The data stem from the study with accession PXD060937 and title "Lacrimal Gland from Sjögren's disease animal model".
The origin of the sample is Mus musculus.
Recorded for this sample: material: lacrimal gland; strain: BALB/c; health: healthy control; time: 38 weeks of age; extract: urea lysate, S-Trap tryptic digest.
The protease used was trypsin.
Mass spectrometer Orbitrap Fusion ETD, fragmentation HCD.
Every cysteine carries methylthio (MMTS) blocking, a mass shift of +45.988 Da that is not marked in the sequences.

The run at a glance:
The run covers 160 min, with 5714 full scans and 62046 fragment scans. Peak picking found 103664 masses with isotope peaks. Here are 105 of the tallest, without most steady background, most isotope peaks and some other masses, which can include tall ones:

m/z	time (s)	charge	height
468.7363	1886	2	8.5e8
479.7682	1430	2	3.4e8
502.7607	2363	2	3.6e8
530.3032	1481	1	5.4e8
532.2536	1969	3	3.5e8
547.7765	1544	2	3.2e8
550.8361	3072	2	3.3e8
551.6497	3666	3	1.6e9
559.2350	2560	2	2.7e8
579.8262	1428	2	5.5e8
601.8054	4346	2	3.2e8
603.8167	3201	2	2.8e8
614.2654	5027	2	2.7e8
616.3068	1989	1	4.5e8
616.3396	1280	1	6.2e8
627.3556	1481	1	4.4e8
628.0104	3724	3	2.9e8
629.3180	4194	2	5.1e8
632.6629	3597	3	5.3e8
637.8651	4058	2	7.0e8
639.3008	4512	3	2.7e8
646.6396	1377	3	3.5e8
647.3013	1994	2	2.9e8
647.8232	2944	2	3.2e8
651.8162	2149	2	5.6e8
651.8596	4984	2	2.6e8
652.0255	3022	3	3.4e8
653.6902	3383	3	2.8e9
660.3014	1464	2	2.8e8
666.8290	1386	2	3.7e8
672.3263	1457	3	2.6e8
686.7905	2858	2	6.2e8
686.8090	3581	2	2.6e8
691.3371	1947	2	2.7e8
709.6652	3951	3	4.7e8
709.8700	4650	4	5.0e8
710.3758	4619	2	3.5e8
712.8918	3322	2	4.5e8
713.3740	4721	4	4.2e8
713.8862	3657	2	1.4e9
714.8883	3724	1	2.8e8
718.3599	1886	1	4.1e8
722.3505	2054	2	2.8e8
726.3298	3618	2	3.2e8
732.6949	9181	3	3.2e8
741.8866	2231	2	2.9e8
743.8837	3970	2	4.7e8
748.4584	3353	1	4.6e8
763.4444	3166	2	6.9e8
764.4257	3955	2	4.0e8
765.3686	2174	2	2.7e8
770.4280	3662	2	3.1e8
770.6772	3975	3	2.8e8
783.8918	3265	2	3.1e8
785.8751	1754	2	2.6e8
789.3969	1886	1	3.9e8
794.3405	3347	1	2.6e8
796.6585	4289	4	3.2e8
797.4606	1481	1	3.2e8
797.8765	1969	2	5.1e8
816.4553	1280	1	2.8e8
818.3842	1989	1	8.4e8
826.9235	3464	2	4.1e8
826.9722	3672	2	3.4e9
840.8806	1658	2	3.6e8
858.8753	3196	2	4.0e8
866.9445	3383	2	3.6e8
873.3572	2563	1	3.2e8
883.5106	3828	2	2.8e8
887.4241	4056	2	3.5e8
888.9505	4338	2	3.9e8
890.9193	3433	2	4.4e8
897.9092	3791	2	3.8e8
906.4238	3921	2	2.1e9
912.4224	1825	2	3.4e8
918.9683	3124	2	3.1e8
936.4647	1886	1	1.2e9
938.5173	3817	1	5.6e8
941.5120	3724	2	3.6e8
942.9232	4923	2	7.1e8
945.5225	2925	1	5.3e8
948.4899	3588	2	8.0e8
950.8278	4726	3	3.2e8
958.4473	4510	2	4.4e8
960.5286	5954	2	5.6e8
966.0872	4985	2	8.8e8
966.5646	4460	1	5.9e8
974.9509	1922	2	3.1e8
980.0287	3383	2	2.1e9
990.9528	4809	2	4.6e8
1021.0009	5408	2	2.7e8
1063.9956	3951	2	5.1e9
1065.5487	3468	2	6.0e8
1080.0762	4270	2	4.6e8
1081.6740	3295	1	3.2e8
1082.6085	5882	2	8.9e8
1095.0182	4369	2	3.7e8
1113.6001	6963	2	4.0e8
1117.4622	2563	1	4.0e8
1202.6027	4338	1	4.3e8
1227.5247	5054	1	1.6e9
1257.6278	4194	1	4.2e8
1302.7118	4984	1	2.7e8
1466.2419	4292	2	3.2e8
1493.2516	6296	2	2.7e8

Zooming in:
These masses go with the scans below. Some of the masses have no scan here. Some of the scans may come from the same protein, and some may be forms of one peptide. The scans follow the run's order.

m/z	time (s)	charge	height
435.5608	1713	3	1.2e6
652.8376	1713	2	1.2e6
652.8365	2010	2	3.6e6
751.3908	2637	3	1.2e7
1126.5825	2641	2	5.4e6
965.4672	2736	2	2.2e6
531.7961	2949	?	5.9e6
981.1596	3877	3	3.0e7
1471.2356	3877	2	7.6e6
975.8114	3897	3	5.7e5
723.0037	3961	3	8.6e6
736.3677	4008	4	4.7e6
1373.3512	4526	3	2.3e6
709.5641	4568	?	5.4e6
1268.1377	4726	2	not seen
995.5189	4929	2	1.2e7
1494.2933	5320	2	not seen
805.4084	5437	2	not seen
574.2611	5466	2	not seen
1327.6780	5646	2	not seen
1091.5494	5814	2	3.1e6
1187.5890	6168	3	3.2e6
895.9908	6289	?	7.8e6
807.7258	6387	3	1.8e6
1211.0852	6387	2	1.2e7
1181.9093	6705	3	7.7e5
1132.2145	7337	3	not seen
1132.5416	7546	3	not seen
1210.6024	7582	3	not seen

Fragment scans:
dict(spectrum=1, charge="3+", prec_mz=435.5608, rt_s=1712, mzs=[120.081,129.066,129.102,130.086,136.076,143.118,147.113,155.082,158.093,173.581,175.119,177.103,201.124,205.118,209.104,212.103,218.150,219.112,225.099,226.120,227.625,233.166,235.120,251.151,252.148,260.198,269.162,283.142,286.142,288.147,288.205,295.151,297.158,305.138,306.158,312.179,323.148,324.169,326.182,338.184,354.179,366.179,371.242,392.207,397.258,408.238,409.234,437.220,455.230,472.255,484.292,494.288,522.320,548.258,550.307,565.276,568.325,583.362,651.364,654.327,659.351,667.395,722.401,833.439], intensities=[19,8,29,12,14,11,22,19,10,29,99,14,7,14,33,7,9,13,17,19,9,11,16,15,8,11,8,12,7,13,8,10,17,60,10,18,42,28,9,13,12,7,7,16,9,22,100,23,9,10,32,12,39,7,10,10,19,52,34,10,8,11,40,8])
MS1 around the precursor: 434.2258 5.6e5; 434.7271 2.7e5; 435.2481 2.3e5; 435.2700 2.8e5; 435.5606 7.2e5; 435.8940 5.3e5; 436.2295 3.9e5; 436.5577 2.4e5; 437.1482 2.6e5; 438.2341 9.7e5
Peak assignments: [(175.12, "y_1 +R"), (312.18, "y_2 +H"), (409.23, "y_3 +P"), (205.12, "y_3^2+"), (522.32, "y_4 +L"), (651.36, "y_5 +E"), (326.18, "y_5^2+"), (722.40, "y_6 +A"), (155.08, "b_2 +PG"), (226.12, "b_3 +A"), (297.16, "b_4 +A"), (354.18, "b_5 +G"), (455.23, "b_6 +T"), (654.33, "b_8 +QA"), (158.09, "y_1-NH3"), (295.15, "y_2-NH3"), (392.21, "y_3-NH3"), (833.44, "y_7-NH3"), (437.22, "b_6-H2O"), (565.28, "b_7-H2O"), (269.16, "a_4"), (129.07, "int(GA)"), (235.12, "int(PH)")]
ID: PGAAGTQAELPHR [confident, 99%]

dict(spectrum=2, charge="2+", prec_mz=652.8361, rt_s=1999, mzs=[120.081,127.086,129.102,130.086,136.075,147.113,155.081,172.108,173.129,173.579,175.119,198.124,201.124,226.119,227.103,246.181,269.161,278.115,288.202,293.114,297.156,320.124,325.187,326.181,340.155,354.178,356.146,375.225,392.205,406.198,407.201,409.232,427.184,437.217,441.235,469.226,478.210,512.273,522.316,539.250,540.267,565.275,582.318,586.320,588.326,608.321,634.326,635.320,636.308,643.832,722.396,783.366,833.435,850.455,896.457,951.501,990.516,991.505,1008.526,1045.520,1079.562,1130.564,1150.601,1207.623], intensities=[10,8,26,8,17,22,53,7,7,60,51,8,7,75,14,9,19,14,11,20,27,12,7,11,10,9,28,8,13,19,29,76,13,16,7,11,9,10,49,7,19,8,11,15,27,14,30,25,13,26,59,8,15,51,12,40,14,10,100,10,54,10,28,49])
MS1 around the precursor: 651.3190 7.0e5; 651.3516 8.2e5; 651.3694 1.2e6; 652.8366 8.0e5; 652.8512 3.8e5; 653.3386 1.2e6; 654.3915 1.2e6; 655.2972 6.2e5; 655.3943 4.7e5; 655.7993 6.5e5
The same neutral mass as scan 1, at another charge, but 5 min later. Recurring here: scan 1's b_2, b_3, b_4, b_5, y_1, y_3, y_4 and y_6.
Peak assignments: [(175.12, "y_1 +R"), (409.23, "y_3 +PH"), (522.32, "y_4 +L"), (722.40, "y_6 +AE"), (850.46, "y_7 +Q"), (951.50, "y_8 +T"), (1008.53, "y_9 +G"), (1079.56, "y_10 +A"), (1150.60, "y_11 +A"), (1207.62, "y_12 +G"), (155.08, "b_2 +PG"), (226.12, "b_3 +A"), (297.16, "b_4 +A"), (354.18, "b_5 +G"), (783.37, "b_9"), (896.46, "b_10 +L"), (1130.56, "b_12 +PH"), (392.21, "y_3-NH3"), (634.33, "y_5-NH3"), (833.44, "y_7-NH3"), (990.52, "y_9-H2O"), (991.51, "y_9-NH3"), (437.22, "b_6-H2O"), (565.28, "b_7-H2O"), (636.31, "b_8-H2O"), (127.09, "a_2"), (198.12, "a_3"), (269.16, "a_4"), (326.18, "a_5"), (643.83, "precursor-H2O^2+")]
ID: PGAAGTQAELPHR [confident, 99%]

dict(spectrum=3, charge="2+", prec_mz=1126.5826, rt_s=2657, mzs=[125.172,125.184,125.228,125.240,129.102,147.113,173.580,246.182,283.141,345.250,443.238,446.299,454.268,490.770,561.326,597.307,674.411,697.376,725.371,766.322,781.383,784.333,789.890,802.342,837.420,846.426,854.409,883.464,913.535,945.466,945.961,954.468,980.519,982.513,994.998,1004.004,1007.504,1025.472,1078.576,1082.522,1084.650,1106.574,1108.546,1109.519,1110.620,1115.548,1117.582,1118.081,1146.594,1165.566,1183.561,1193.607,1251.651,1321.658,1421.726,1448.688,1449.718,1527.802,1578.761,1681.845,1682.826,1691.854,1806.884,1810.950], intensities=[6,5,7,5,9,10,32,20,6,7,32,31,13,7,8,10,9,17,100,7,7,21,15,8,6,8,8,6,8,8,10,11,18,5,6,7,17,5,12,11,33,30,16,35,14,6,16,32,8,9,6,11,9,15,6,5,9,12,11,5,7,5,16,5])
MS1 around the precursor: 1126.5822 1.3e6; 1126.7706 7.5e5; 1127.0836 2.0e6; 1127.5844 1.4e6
Peak assignments: [(147.11, "y_1 +K"), (246.18, "y_2 +V"), (345.25, "y_3 +V"), (446.30, "y_4 +T"), (561.33, "y_5 +D"), (674.41, "y_6 +L"), (1146.59, "y_10"), (1527.80, "y_14"), (443.24, "b_5"), (597.31, "b_7 +PG"), (725.37, "b_8 +Q"), (1007.50, "b_11 +PGQ"), (1106.57, "b_12 +V"), (1193.61, "b_13 +S"), (1321.66, "b_14 +Q"), (1449.72, "b_15 +Q"), (1578.76, "b_16 +E"), (789.89, "b_16^2+"), (1691.85, "b_17 +L"), (846.43, "b_17^2+"), (1806.88, "b_18 +D"), (954.47, "b_19^2+ +T"), (1004.00, "b_20^2+ +V"), (129.10, "y_1-H2O"), (781.38, "b_16-NH3^2+"), (837.42, "b_17-H2O^2+"), (945.47, "b_19-H2O^2+"), (945.96, "b_19-NH3^2+"), (995.00, "b_20-H2O^2+"), (697.38, "a_8"), (1078.58, "a_12"), (1421.73, "a_15"), (1117.58, "precursor-H2O^2+"), (1118.08, "precursor-NH3^2+"), (283.14, "int(PGQ)")]
ID: RGAGTPGQPGQVSQQELDTVVK [confident, 99%]

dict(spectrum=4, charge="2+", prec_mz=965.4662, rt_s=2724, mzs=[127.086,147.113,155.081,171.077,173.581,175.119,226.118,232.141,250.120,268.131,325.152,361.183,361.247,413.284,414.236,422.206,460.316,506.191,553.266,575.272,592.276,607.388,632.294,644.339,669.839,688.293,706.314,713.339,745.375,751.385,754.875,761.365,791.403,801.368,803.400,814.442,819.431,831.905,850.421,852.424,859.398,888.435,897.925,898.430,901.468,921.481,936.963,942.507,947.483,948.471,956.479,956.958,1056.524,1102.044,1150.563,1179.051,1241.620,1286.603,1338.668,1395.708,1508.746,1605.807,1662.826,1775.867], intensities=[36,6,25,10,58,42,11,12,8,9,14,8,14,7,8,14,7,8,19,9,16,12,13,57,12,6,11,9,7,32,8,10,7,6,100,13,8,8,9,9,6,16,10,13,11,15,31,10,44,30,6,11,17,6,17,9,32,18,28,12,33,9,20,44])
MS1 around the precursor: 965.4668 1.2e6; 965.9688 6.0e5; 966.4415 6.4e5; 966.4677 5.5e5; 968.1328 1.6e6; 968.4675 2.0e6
Peak assignments: [(175.12, "y_1 +R"), (232.14, "y_2 +G"), (361.18, "y_3 +E"), (644.34, "y_6 +P(+15.99)GI"), (814.44, "y_8 +GL"), (942.51, "y_9 +Q"), (1241.62, "y_12 +P(+15.99)GE"), (1338.67, "y_13 +P"), (669.84, "y_13^2+"), (1395.71, "y_14 +G"), (1508.75, "y_15 +P(+15.99)"), (754.88, "y_15^2+"), (1605.81, "y_16 +P"), (803.40, "y_16^2+"), (1662.83, "y_17 +G"), (831.91, "y_17^2+"), (1775.87, "y_18 +P(+15.99)"), (888.44, "y_18^2+"), (936.96, "y_19^2+ +P"), (155.08, "b_2 +GP"), (268.13, "b_3 +P(+15.99)"), (325.15, "b_4 +G"), (422.21, "b_5 +P"), (592.28, "b_7 +P(+15.99)G"), (859.40, "b_10 +PP(+15.99)G"), (1286.60, "b_14"), (250.12, "b_3-H2O"), (127.09, "a_2"), (956.48, "precursor-H2O^2+"), (956.96, "precursor-NH3^2+"), (171.08, "int(P(+15.99)G)")]
ID: GPP(+15.99)GPP(+15.99)GPP(+15.99)GEQGLP(+15.99)GIEGR [leaning, 75%]; or other [doubtful, 25%]

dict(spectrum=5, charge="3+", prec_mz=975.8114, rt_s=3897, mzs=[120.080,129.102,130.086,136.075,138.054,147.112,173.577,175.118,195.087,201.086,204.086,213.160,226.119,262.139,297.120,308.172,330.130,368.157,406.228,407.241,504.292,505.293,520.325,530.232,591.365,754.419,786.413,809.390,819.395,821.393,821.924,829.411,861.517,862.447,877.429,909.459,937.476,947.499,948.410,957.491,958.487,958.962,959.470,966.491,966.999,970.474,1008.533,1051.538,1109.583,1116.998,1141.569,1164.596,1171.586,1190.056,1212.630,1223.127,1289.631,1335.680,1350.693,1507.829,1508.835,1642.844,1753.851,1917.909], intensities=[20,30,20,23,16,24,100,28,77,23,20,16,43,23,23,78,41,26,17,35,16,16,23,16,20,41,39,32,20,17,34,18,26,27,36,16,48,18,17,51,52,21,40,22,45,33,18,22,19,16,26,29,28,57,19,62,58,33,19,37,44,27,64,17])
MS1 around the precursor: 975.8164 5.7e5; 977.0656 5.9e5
Peak assignments: [(175.12, "y_1 +R"), (809.39, "y_6"), (937.48, "y_7 +K"), (1164.60, "y_9 +NI"), (1753.85, "y_14"), (877.43, "y_14^2+"), (958.96, "y_15^2+ +Y"), (195.09, "b_2 +GH"), (308.17, "b_3 +I"), (407.24, "b_4 +V"), (520.33, "b_5 +L"), (591.37, "b_6 +A"), (909.46, "b_9 +GM(+15.99)N"), (1008.53, "b_10 +V"), (1171.59, "b_11 +Y"), (120.08, "imm(F)"), (136.08, "imm(Y)"), (959.47, "y_15^2+ isotope")]
ID: GHIVLAGM(+15.99)NVYPSEFENIKEEYNVR picked at isotope +1 [confident, 99%]

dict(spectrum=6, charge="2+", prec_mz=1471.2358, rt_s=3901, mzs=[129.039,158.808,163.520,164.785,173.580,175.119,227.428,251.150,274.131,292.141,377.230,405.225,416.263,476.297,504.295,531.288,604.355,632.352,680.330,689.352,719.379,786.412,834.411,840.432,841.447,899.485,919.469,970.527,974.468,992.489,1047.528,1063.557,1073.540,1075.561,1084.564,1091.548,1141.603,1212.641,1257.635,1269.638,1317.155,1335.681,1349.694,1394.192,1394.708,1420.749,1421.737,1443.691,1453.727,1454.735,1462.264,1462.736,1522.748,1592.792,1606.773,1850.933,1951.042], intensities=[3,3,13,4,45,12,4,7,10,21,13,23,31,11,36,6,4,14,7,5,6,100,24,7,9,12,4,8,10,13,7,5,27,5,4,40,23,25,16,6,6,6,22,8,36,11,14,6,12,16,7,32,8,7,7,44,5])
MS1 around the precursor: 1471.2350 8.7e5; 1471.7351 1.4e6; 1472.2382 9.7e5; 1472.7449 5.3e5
Peak assignments: [(175.12, "y_1 +R"), (416.26, "y_3 +QI"), (531.29, "y_4 +D"), (689.35, "y_6 +SA"), (786.41, "y_7 +P"), (899.49, "y_8 +I"), (970.53, "y_9 +A"), (1084.56, "y_10 +N"), (1141.60, "y_11 +G"), (1212.64, "y_12 +A"), (1349.69, "y_13 +H"), (1420.75, "y_14 +A"), (1850.93, "y_17 +PFW"), (1394.19, "y_26^2+"), (292.14, "b_3 +GPH"), (405.23, "b_4 +L"), (504.30, "b_5 +V"), (632.35, "b_6 +Q"), (719.38, "b_7 +S"), (834.41, "b_8 +D"), (992.49, "b_10 +GT"), (1091.55, "b_11 +V"), (1335.68, "b_13 +PF"), (1592.79, "b_15 +WA"), (1317.16, "y_25-NH3^2+"), (274.13, "b_3-H2O"), (974.47, "b_10-H2O"), (1073.54, "b_11-H2O"), (377.23, "a_4"), (476.30, "a_5"), (604.36, "a_6"), (1063.56, "a_11"), (1462.74, "precursor-NH3^2+"), (251.15, "int(HL)")]
ID: GPHLVQSDGTVPFWAHAGNAIPSADQIR [confident, 99%]

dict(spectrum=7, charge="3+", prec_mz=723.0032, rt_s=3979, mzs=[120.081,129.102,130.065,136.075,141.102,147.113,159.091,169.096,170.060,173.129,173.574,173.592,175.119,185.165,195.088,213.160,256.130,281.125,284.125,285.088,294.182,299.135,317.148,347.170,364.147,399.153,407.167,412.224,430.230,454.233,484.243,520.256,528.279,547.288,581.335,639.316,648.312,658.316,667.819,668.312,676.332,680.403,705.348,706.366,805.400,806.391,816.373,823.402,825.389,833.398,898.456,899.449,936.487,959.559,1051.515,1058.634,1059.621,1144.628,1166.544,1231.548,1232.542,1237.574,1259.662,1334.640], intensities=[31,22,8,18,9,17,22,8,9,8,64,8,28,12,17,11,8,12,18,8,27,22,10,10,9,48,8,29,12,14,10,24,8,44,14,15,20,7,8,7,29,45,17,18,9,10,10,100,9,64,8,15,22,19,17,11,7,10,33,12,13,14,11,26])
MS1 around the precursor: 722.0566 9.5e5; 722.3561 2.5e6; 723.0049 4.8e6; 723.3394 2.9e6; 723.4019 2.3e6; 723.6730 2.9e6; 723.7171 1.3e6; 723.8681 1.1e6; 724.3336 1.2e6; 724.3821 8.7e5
Peak assignments: [(175.12, "y_1 +R"), (347.17, "y_3 +GD"), (547.29, "y_5 +SI"), (676.33, "y_6 +E"), (823.40, "y_7 +F"), (936.49, "y_8 +I"), (1051.52, "y_9 +D"), (1166.54, "y_10 +D"), (1237.57, "y_11 +A"), (1334.64, "y_12 +P"), (667.82, "y_12^2+"), (195.09, "b_2 +GH"), (407.17, "b_4 +PD"), (520.26, "b_5 +L"), (648.31, "b_6 +Q"), (833.40, "b_8 +GQ"), (1231.55, "b_12"), (658.32, "y_6-H2O"), (816.37, "b_8-NH3"), (805.40, "a_8"), (284.13, "int(PAD)"), (399.15, "int(PADD)"), (454.23, "int(PDLQ)"), (639.32, "int(PDLQGQ)"), (120.08, "imm(F)"), (1232.54, "b_12 isotope")]
ID: GHPDLQGQPADDIFESIGDR [confident, 99%]

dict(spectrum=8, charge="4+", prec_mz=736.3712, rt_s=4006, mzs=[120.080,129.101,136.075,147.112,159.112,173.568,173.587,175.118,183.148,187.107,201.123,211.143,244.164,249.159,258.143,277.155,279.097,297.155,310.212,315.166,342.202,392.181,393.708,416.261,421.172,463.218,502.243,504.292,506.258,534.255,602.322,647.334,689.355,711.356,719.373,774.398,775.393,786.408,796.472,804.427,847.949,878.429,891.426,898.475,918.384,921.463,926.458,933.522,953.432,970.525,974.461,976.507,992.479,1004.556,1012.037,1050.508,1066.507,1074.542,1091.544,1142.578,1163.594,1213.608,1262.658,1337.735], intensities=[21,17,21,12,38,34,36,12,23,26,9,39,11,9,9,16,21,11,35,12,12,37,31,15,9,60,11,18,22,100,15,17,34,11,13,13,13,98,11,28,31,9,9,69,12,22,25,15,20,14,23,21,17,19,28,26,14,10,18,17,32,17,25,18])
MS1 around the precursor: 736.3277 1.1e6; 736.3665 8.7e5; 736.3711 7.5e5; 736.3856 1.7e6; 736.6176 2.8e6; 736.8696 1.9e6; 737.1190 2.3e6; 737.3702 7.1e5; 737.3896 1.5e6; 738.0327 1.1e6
Relative to scan 6, the neutral mass is about 1.00 Da heavier. Shared peaks include scan 6's b_7, b_10, b_11, y_1, y_3, y_6, y_7 and y_9. Moved by the same mass: that scan's y_11 to 1142.58.
Peak assignments: [(175.12, "y_1 +R"), (416.26, "y_3 +QI"), (602.32, "y_5 +AD"), (689.36, "y_6 +S"), (786.41, "y_7 +P"), (393.71, "y_7^2+"), (970.53, "y_9 +AI"), (1142.58, "y_11 +GN(+0.98)"), (1213.61, "y_12 +A"), (711.36, "y_14^2+ +AH"), (926.46, "y_17^2+ +PFW"), (504.29, "b_5"), (719.37, "b_7 +QS"), (891.43, "b_9 +DG"), (992.48, "b_10 +T"), (1091.54, "b_11 +V"), (974.46, "b_10-H2O"), (258.14, "int(GTV)"), (297.16, "int(VQS-H2O)"), (315.17, "int(VQS)"), (502.24, "int(PFWA)"), (120.08, "imm(F)")]
ID: GPHLVQSDGTVPFWAHAGN(+0.98)AIPSADQIR [fairly confident, 90%]

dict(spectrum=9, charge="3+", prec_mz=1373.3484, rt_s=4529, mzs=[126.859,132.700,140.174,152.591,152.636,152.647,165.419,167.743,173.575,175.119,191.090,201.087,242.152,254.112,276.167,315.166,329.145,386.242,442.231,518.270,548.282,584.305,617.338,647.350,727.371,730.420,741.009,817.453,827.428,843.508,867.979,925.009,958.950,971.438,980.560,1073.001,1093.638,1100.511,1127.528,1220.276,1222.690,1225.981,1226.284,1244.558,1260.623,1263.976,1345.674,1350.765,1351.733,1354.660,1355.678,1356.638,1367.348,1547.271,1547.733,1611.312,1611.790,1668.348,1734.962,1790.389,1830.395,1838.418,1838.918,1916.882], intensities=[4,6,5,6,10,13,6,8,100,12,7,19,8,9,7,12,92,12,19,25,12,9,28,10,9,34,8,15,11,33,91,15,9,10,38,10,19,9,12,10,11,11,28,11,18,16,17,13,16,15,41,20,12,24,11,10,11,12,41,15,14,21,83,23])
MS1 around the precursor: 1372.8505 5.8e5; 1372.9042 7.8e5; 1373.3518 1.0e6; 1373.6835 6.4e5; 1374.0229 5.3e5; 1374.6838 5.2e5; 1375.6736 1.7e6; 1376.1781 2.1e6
Peak assignments: [(175.12, "y_1 +R"), (276.17, "y_2 +T"), (518.27, "y_4 +QN"), (617.34, "y_5 +V"), (730.42, "y_6 +L"), (843.51, "y_7 +L"), (980.56, "y_8 +H"), (1093.64, "y_9 +L"), (1222.69, "y_10 +E"), (1350.77, "y_11 +Q"), (1734.96, "y_15"), (867.98, "y_15^2+"), (1547.27, "y_27^2+"), (1611.31, "y_28^2+ +Q"), (1790.39, "y_32^2+"), (1838.92, "y_33^2+ +P"), (1263.98, "y_34^3+ +L"), (201.09, "b_2 +AE"), (329.15, "b_3 +Q"), (442.23, "b_4 +L"), (1830.40, "y_33-NH3^2+"), (1367.35, "precursor-H2O^3+"), (242.15, "int(QL)"), (584.31, "int(PSSALQ)")]
ID: AEQLPSSALQGSEQREDQ(+0.98)DEALPSSIQELHLLVQNTR [doubtful, 35%]; or AEQLPSSALQGSEQ(+0.98)REDQDEALPSSIQELHLLVQNTR [doubtful, 30%]; or AEQLPSSALQGSEQR(+0.98)EDQDEALPSSIQELHLLVQNTR [doubtful, 10%]; or other [doubtful, 25%]
Too few site-determining ions to place the modification firmly.

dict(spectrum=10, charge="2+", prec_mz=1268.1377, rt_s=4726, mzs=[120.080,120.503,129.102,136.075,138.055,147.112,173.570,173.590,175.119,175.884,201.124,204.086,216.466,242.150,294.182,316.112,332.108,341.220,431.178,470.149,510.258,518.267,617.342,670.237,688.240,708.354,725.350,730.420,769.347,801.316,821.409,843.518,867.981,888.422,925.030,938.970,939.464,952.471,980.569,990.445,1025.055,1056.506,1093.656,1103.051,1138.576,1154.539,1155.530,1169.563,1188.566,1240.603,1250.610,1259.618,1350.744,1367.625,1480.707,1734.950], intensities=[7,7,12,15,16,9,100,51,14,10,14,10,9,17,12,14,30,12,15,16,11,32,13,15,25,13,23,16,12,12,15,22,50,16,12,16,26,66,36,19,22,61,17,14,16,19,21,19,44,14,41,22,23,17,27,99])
Peak assignments: [(175.12, "y_1 +R"), (518.27, "y_4 +QNT"), (617.34, "y_5 +V"), (730.42, "y_6 +L"), (843.52, "y_7 +L"), (980.57, "y_8 +H"), (1093.66, "y_9 +L"), (1350.74, "y_11 +QE"), (1734.95, "y_15"), (867.98, "y_15^2+"), (688.24, "b_6"), (801.32, "b_7 +L"), (470.15, "b_4-H2O"), (670.24, "b_6-H2O"), (1259.62, "precursor-NH3^2+"), (316.11, "int(DEA)"), (341.22, "int(LVQ)")]
ID: EDQDEALPSSIQELHLLVQNTR [fairly confident, 90%]

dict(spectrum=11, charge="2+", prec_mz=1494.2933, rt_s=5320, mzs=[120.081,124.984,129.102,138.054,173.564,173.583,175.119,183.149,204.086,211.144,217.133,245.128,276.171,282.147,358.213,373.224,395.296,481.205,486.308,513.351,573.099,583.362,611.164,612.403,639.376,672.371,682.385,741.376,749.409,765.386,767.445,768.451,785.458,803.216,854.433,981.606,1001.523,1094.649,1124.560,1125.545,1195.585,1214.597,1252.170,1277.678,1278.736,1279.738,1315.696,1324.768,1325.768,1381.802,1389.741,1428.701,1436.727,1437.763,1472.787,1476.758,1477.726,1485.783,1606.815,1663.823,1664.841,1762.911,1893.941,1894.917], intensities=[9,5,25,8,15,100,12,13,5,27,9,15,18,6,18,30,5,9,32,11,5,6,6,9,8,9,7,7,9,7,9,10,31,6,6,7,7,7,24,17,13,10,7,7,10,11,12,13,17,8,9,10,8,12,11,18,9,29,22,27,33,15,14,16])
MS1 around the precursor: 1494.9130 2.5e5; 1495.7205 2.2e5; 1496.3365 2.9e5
Peak assignments: [(175.12, "y_1 +R"), (749.41, "y_6"), (1124.56, "y_9 +PFM"), (1195.59, "y_10 +A"), (1606.82, "y_15"), (1663.82, "y_16 +G"), (1762.91, "y_17 +V"), (1893.94, "y_18 +M"), (1315.70, "y_25^2+"), (1437.76, "y_27^2+ +PF"), (211.14, "b_2 +LP"), (358.21, "b_3 +F"), (486.31, "b_4 +K"), (583.36, "b_5 +P"), (785.46, "b_7 +TT"), (1094.65, "b_10 +PVI"), (1324.77, "b_12 +MV"), (1381.80, "b_13 +G"), (768.45, "b_15^2+ +PG"), (767.45, "b_7-H2O"), (183.15, "a_2"), (1485.78, "precursor-NH3^2+"), (217.13, "int(PF-CO)"), (245.13, "int(PF)"), (276.17, "int(FK)"), (373.22, "int(PFK)"), (672.37, "int(PFKPTT)"), (120.08, "imm(F)"), (1325.77, "b_12 isotope")]
ID: LPFKPTTPVIMVGPGTGVAPFMGFIQER [confident, 99%]

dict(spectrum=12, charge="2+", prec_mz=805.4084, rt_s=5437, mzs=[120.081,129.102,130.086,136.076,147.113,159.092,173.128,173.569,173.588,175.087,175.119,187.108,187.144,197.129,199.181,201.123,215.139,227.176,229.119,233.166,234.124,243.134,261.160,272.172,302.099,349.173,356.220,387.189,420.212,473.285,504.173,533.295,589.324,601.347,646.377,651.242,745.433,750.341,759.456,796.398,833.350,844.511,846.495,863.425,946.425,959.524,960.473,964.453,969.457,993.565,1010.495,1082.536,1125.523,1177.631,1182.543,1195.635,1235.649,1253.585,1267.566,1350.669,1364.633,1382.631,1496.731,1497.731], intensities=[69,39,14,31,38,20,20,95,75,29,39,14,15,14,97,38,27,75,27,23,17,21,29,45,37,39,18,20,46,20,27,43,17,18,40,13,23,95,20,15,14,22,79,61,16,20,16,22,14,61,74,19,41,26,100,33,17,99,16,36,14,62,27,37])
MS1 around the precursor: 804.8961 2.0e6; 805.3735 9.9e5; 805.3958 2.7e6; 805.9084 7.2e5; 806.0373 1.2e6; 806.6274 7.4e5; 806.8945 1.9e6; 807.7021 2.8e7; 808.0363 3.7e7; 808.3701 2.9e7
Peak assignments: none
ID: unassigned
Some peaks fit a peptide that may have been co-isolated: LLEAGDFICQALNR/2 at m/z 804.90, with y_1 175.12, b_2 227.18, b_3 356.22, y_4 473.29, y_6 750.34, y_7 863.43, y_8 1010.50, y_9 1125.52, y_10 1182.54, y_11 1253.59

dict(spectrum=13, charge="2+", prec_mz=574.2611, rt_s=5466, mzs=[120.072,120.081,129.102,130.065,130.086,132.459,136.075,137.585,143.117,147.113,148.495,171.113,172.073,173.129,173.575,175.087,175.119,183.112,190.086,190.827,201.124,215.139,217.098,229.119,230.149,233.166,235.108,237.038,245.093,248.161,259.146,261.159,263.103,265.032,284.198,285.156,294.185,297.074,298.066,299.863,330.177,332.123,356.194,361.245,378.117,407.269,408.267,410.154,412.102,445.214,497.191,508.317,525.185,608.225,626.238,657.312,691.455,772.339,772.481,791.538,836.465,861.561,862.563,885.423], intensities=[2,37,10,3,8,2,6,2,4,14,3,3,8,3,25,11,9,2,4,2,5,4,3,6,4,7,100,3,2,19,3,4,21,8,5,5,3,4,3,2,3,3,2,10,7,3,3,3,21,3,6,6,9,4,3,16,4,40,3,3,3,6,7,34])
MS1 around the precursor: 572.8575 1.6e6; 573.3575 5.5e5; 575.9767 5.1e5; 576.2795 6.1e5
Peak assignments: [(147.11, "y_1 +K"), (248.16, "y_2 +T"), (361.25, "y_3 +L"), (508.32, "y_4 +F"), (657.31, "y_5 +C"), (772.34, "y_6 +D"), (885.42, "y_7 +I"), (263.10, "b_2 +DF"), (129.10, "y_1-H2O"), (130.09, "y_1-NH3"), (230.15, "y_2-H2O"), (245.09, "b_2-H2O"), (235.11, "a_2"), (201.12, "int(ID-CO)"), (215.14, "int(LT)"), (229.12, "int(ID)"), (233.17, "int(FI-CO)"), (237.04, "int(DC-CO)"), (261.16, "int(FI)"), (265.03, "int(DC)"), (297.07, "int(CF)"), (378.12, "int(IDC)"), (410.15, "int(CFL)"), (412.10, "int(DCF)"), (525.19, "int(FIDC)"), (120.08, "imm(F)")]
ID: DFIDCFLTK [confident, 99%]

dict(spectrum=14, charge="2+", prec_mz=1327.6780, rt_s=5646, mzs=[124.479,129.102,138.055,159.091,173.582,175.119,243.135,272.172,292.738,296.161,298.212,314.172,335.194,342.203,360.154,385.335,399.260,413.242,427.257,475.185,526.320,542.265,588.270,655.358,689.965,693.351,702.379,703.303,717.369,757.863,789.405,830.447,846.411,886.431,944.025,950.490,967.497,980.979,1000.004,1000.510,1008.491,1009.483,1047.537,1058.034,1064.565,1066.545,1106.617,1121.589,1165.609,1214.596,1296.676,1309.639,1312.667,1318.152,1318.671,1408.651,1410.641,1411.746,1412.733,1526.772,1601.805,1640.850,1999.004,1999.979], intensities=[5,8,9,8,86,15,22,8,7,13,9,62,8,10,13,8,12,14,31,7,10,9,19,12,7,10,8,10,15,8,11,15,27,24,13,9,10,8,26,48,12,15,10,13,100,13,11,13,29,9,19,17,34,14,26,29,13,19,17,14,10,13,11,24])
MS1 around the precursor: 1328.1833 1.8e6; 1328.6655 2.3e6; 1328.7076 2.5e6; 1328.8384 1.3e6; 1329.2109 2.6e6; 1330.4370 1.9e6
Peak assignments: [(175.12, "y_1 +R"), (717.37, "y_6"), (830.45, "y_7 +L"), (967.50, "y_8 +H"), (1064.57, "y_9 +P"), (1165.61, "y_10 +T"), (1312.67, "y_11 +F"), (1411.75, "y_12 +V"), (1526.77, "y_13 +D"), (1999.00, "y_17"), (1000.00, "y_17^2+"), (243.14, "b_2 +LE"), (314.17, "b_3 +A"), (427.26, "b_4 +L"), (655.36, "b_6 +ID"), (950.49, "y_8-NH3"), (1047.54, "y_9-NH3"), (296.16, "b_3-H2O"), (399.26, "a_4"), (1318.67, "precursor-NH3^2+"), (298.21, "int(ALI)"), (342.20, "int(LID)"), (360.15, "int(DPF)"), (413.24, "int(ALID)"), (475.19, "int(DPFD)"), (588.27, "int(PFDLD)"), (1000.51, "y_17^2+ isotope")]
ID: LEALIDPFDLDVFTPHLNSNLNR picked at isotope +1 [confident, 99%]

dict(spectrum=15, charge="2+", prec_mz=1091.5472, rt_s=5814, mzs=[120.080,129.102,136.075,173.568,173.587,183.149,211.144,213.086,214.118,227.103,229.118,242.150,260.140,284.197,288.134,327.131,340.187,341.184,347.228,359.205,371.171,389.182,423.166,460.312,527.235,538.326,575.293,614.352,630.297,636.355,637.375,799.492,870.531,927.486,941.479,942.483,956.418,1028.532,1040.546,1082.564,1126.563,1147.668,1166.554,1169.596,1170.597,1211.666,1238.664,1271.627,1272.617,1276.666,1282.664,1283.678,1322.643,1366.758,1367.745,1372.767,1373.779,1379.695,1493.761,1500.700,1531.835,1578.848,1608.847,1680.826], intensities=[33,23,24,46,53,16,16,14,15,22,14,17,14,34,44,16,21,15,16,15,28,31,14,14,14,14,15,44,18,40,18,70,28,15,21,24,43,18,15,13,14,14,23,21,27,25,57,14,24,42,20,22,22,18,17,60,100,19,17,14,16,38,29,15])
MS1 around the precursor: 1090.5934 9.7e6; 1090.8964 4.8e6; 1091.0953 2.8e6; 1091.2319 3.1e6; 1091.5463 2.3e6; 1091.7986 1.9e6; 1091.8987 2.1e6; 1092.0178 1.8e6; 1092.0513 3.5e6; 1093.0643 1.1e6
Peak assignments: [(347.23, "y_3 +LSK"), (460.31, "y_4 +I"), (799.49, "y_7 +PEI"), (870.53, "y_8 +A"), (1372.77, "y_12"), (288.13, "b_2 +TW"), (389.18, "b_3 +T"), (129.10, "y_1-H2O"), (371.17, "b_3-H2O"), (260.14, "a_2"), (340.19, "int(PEI)"), (136.08, "imm(Y)"), (1373.78, "y_12 isotope")]
ID: TWTLCGTPEYLAPEIILSK picked at isotope +1 [fairly confident, 90%]

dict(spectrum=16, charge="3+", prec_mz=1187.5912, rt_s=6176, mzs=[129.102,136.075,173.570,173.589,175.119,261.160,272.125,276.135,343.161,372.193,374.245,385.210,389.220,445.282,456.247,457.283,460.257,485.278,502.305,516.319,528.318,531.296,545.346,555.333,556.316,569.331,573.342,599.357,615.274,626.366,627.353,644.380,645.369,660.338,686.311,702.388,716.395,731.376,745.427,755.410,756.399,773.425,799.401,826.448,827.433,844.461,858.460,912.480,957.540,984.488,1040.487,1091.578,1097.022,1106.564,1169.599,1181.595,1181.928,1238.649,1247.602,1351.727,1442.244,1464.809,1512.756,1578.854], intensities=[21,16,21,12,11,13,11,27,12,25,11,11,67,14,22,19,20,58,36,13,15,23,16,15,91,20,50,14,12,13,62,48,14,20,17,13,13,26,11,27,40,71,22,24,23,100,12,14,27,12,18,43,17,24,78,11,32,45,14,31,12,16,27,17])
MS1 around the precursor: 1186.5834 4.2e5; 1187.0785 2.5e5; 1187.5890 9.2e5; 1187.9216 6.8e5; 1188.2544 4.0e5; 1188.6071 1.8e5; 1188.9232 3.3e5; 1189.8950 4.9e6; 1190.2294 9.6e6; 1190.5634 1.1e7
Peak assignments: [(175.12, "y_1 +R"), (1091.58, "y_11"), (1238.65, "y_12 +F"), (1351.73, "y_13 +L"), (1464.81, "y_14 +L"), (1578.85, "y_15 +N"), (858.46, "y_16^2+ +H"), (1442.24, "y_26^2+"), (1106.56, "y_30^3+"), (1040.49, "b_18-NH3^2+"), (1097.02, "b_19-NH3^2+"), (1181.60, "precursor-H2O^3+"), (1181.93, "precursor-NH3^3+")]
ID: QDPLSHFNMDTLLMTTHNLLFGGTETVGTTLR [fairly confident, 90%]

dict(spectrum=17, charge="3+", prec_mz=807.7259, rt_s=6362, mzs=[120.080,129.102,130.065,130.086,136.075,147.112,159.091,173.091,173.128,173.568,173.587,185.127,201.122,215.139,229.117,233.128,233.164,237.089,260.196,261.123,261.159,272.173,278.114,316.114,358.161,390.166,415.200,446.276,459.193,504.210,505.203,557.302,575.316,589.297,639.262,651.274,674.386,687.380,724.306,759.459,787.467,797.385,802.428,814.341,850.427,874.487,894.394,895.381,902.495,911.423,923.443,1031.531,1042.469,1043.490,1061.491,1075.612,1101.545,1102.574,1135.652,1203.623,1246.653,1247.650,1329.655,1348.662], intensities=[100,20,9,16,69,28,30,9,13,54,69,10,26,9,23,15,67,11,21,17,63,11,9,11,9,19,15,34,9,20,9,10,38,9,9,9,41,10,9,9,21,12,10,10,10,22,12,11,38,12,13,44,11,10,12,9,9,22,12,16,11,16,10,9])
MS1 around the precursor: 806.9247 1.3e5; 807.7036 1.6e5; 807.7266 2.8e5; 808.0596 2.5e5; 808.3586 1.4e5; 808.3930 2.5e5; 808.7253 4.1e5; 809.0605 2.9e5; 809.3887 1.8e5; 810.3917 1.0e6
Peak assignments: [(147.11, "y_1 +K"), (260.20, "y_2 +L"), (446.28, "y_3 +W"), (575.32, "y_4 +E"), (674.39, "y_5 +V"), (787.47, "y_6 +I"), (902.50, "y_7 +D"), (1031.53, "y_8 +E"), (1102.57, "y_9 +A"), (1203.62, "y_10 +T"), (261.16, "b_2 +FL"), (797.39, "b_6"), (911.42, "b_7 +N"), (129.10, "y_1-H2O"), (130.09, "y_1-NH3"), (557.30, "y_4-H2O"), (1329.66, "y_12-H2O"), (894.39, "b_7-NH3"), (233.16, "a_2"), (173.09, "int(TA)"), (201.12, "int(DI-CO)"), (229.12, "int(DI)"), (233.13, "int(PY-CO)"), (261.12, "int(PY)"), (278.11, "int(NY)"), (316.11, "int(AED)"), (358.16, "int(EDI)"), (390.17, "int(PYE)"), (504.21, "int(PYEN)"), (120.08, "imm(F)"), (136.08, "imm(Y)"), (159.09, "imm(W)")]
ID: FLFPYENYGSTAEDIVEWLK [confident, 99%]

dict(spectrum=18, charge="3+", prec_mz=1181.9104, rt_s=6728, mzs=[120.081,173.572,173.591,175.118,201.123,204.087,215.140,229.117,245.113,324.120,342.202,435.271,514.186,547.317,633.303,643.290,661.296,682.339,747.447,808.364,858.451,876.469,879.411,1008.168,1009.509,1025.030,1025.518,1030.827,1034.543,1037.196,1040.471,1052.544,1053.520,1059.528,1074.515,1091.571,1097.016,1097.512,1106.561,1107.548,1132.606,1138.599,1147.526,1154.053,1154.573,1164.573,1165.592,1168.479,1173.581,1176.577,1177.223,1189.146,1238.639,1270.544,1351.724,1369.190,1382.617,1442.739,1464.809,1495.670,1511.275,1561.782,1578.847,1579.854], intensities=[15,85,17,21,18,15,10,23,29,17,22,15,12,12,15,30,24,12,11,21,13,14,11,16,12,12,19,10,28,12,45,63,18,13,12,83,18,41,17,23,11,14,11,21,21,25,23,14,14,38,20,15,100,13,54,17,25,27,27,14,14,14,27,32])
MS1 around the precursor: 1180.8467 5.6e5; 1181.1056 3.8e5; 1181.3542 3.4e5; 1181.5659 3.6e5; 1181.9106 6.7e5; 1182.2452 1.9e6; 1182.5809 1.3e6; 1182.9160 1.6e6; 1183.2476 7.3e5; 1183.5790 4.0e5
Relative to scan 16, this peptide measures about 17.04 Da lighter. Shared peaks include scan 16's y_1, y_11, y_12, y_13, y_14, y_15, y_16^2+ and y_30^3+.
Peak assignments: [(175.12, "y_1 +R"), (547.32, "y_5"), (747.45, "y_7 +TV"), (876.47, "y_8 +E"), (1034.54, "y_10 +GT"), (1091.57, "y_11 +G"), (1238.64, "y_12 +F"), (1351.72, "y_13 +L"), (1464.81, "y_14 +L"), (1578.85, "y_15 +N"), (858.45, "y_16^2+ +H"), (1025.03, "y_19^2+ +MTT"), (1106.56, "y_30^3+"), (324.12, "b_3 +(-17.03)-QDP"), (661.30, "b_6 +LSH"), (808.36, "b_7 +F"), (1168.48, "b_10 +NMD"), (1382.62, "b_12 +TL"), (1495.67, "b_13 +L"), (1040.47, "b_18^2+"), (1097.02, "b_19^2+ +L"), (643.29, "b_6-H2O"), (633.30, "a_6"), (201.12, "int(LS)"), (215.14, "int(TL)"), (120.08, "imm(F)"), (1097.51, "b_19^2+ isotope"), (1579.85, "y_15 isotope")]
ID: (-17.03)-QDPLSHFNMDTLLMTTHNLLFGGTETVGTTLR [confident, 99%]

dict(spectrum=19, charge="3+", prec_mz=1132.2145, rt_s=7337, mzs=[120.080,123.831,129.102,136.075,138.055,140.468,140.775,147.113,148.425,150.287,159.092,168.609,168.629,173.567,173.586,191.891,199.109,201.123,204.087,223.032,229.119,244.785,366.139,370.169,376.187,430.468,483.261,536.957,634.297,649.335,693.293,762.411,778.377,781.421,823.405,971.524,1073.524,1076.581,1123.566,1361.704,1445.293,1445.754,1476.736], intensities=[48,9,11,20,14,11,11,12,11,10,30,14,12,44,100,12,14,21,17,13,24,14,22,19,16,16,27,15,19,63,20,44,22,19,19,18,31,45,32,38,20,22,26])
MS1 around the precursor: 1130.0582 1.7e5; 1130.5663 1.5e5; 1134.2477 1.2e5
Peak assignments: [(147.11, "y_1 +K"), (649.34, "y_6"), (762.41, "y_7 +L"), (1076.58, "y_10 +SNL"), (1361.70, "y_13 +GDL"), (1476.74, "y_14 +D"), (1123.57, "y_21^2+"), (229.12, "b_2 +DL"), (376.19, "b_3 +F"), (823.41, "b_7"), (129.10, "y_1-H2O"), (971.52, "y_9-H2O"), (693.29, "b_6-NH3"), (201.12, "a_2"), (199.11, "int(TP)"), (120.08, "imm(F)"), (136.08, "imm(Y)"), (159.09, "imm(W)")]
ID: DLFYNGLYYTPTGNIWDGDLSNLLSNMGLK [fairly confident, 90%]

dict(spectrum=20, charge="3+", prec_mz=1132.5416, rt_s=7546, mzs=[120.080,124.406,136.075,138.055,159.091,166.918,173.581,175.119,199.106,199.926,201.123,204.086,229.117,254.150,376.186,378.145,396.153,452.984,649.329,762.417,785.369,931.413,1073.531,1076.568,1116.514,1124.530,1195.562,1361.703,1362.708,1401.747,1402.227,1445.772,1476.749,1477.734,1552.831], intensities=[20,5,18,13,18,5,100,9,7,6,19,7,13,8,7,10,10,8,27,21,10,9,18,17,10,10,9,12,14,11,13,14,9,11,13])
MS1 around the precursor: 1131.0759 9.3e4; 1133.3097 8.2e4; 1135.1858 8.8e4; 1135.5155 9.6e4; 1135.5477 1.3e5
Compared with scan 19, this peptide measures about 0.98 Da heavier. Shared peaks include that scan's b_2, b_3, y_6, y_7, y_10, y_13 and y_14.
Peak assignments: [(649.33, "y_6"), (762.42, "y_7 +L"), (1076.57, "y_10 +SNL"), (1361.70, "y_13 +GDL"), (1476.75, "y_14 +D"), (1073.53, "y_20^2+"), (229.12, "b_2 +DL"), (376.19, "b_3 +F"), (201.12, "a_2"), (120.08, "imm(F)"), (136.08, "imm(Y)"), (159.09, "imm(W)"), (1362.71, "y_13 isotope")]
ID: DLFYNGLYYTPTGN(+0.98)IWDGDLSNLLSNMGLK [tentative, 60%]; or DLFYN(+0.98)GLYYTPTGNIWDGDLSNLLSNMGLK [doubtful, 30%]

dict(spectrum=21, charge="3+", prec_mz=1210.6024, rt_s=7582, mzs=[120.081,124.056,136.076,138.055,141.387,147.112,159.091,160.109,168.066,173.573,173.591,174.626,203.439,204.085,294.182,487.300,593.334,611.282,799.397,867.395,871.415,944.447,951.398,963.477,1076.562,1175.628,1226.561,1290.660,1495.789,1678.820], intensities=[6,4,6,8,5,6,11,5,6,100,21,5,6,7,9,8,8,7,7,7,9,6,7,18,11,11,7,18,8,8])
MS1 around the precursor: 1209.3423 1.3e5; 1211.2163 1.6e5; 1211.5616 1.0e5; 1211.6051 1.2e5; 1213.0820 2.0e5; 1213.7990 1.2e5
Peak assignments: [(147.11, "y_1 +K"), (294.18, "y_2 +F"), (593.33, "y_5 +LAD"), (963.48, "y_8 +NQQ"), (1076.56, "y_9 +I"), (1175.63, "y_10 +V"), (1290.66, "y_11 +D"), (799.40, "b_9"), (120.08, "imm(F)"), (159.09, "imm(W)")]
ID: ALNDAATAAEEGEALQWIVGTEVDVINQQLADFK [tentative, 60%]; or other [tentative, 40%]

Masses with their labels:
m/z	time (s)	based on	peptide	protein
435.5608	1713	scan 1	PGAAGTQAELPHR	Lman1
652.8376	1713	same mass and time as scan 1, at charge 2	PGAAGTQAELPHR	Lman1
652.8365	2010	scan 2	PGAAGTQAELPHR	Lman1
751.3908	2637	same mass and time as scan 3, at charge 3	RGAGTPGQPGQVSQQELDTVVK	Lman1
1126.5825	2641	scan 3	RGAGTPGQPGQVSQQELDTVVK	Lman1
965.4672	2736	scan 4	GPP(+15.99)GPP(+15.99)GPP(+15.99)GEQGLP(+15.99)GIEGR (uncertain)	Col5a3, if the peptide is right
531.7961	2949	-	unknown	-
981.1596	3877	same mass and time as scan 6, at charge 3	GPHLVQSDGTVPFWAHAGNAIPSADQIR	Lman1
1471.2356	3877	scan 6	GPHLVQSDGTVPFWAHAGNAIPSADQIR	Lman1
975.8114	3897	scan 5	GHIVLAGM(+15.99)NVYPSEFENIKEEYNVR picked at isotope +1	Pdia5
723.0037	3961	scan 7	GHPDLQGQPADDIFESIGDR	Lman1
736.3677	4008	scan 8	GPHLVQSDGTVPFWAHAGN(+0.98)AIPSADQIR	Lman1
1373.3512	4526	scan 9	AEQLPSSALQGSEQREDQ(+0.98)DEALPSSIQELHLLVQNTR (only a guess)	Rabep2, if the peptide is right
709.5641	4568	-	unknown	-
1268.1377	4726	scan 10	EDQDEALPSSIQELHLLVQNTR	Rabep2
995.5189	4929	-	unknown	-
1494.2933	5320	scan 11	LPFKPTTPVIMVGPGTGVAPFMGFIQER	Por
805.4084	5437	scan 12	unknown	-
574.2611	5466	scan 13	DFIDCFLTK	Cyp2f2
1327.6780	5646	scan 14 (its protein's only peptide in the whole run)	LEALIDPFDLDVFTPHLNSNLNR picked at isotope +1	Cog1 (rests on one peptide)
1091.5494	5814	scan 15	TWTLCGTPEYLAPEIILSK picked at isotope +1	Prkaca (or a close relative)
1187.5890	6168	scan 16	QDPLSHFNMDTLLMTTHNLLFGGTETVGTTLR	Cyp2f2
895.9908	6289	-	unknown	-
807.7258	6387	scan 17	FLFPYENYGSTAEDIVEWLK	Pdia5
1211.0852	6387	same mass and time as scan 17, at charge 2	FLFPYENYGSTAEDIVEWLK	Pdia5
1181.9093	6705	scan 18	(-17.03)-QDPLSHFNMDTLLMTTHNLLFGGTETVGTTLR	Cyp2f2
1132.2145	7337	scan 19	DLFYNGLYYTPTGNIWDGDLSNLLSNMGLK	A2ml1
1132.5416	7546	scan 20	DLFYNGLYYTPTGN(+0.98)IWDGDLSNLLSNMGLK (uncertain)	A2ml1
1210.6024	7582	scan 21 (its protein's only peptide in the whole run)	ALNDAATAAEEGEALQWIVGTEVDVINQQLADFK (uncertain)	Macf1, if the peptide is right (rests on one peptide)

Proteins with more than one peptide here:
- Scans 1, 2, 3, 6, 7 and 8: 4 peptides of Protein ERGIC-53 (Lman1, Q9D0F3). These scans cover residues 40-52, 62-89, 318-337 and 381-402 of its 517 residues.
- Scans 5 and 17: 2 peptides of Protein disulfide-isomerase A5 (Pdia5, Q921X9). These scans cover residues 199-223 and 236-255 of its 517 residues.
- Scans 13, 16 and 18: 2 peptides of Cytochrome P450 2F2 (Cyp2f2, P33267). These scans cover residues 263-271 and 277-308 of its 491 residues.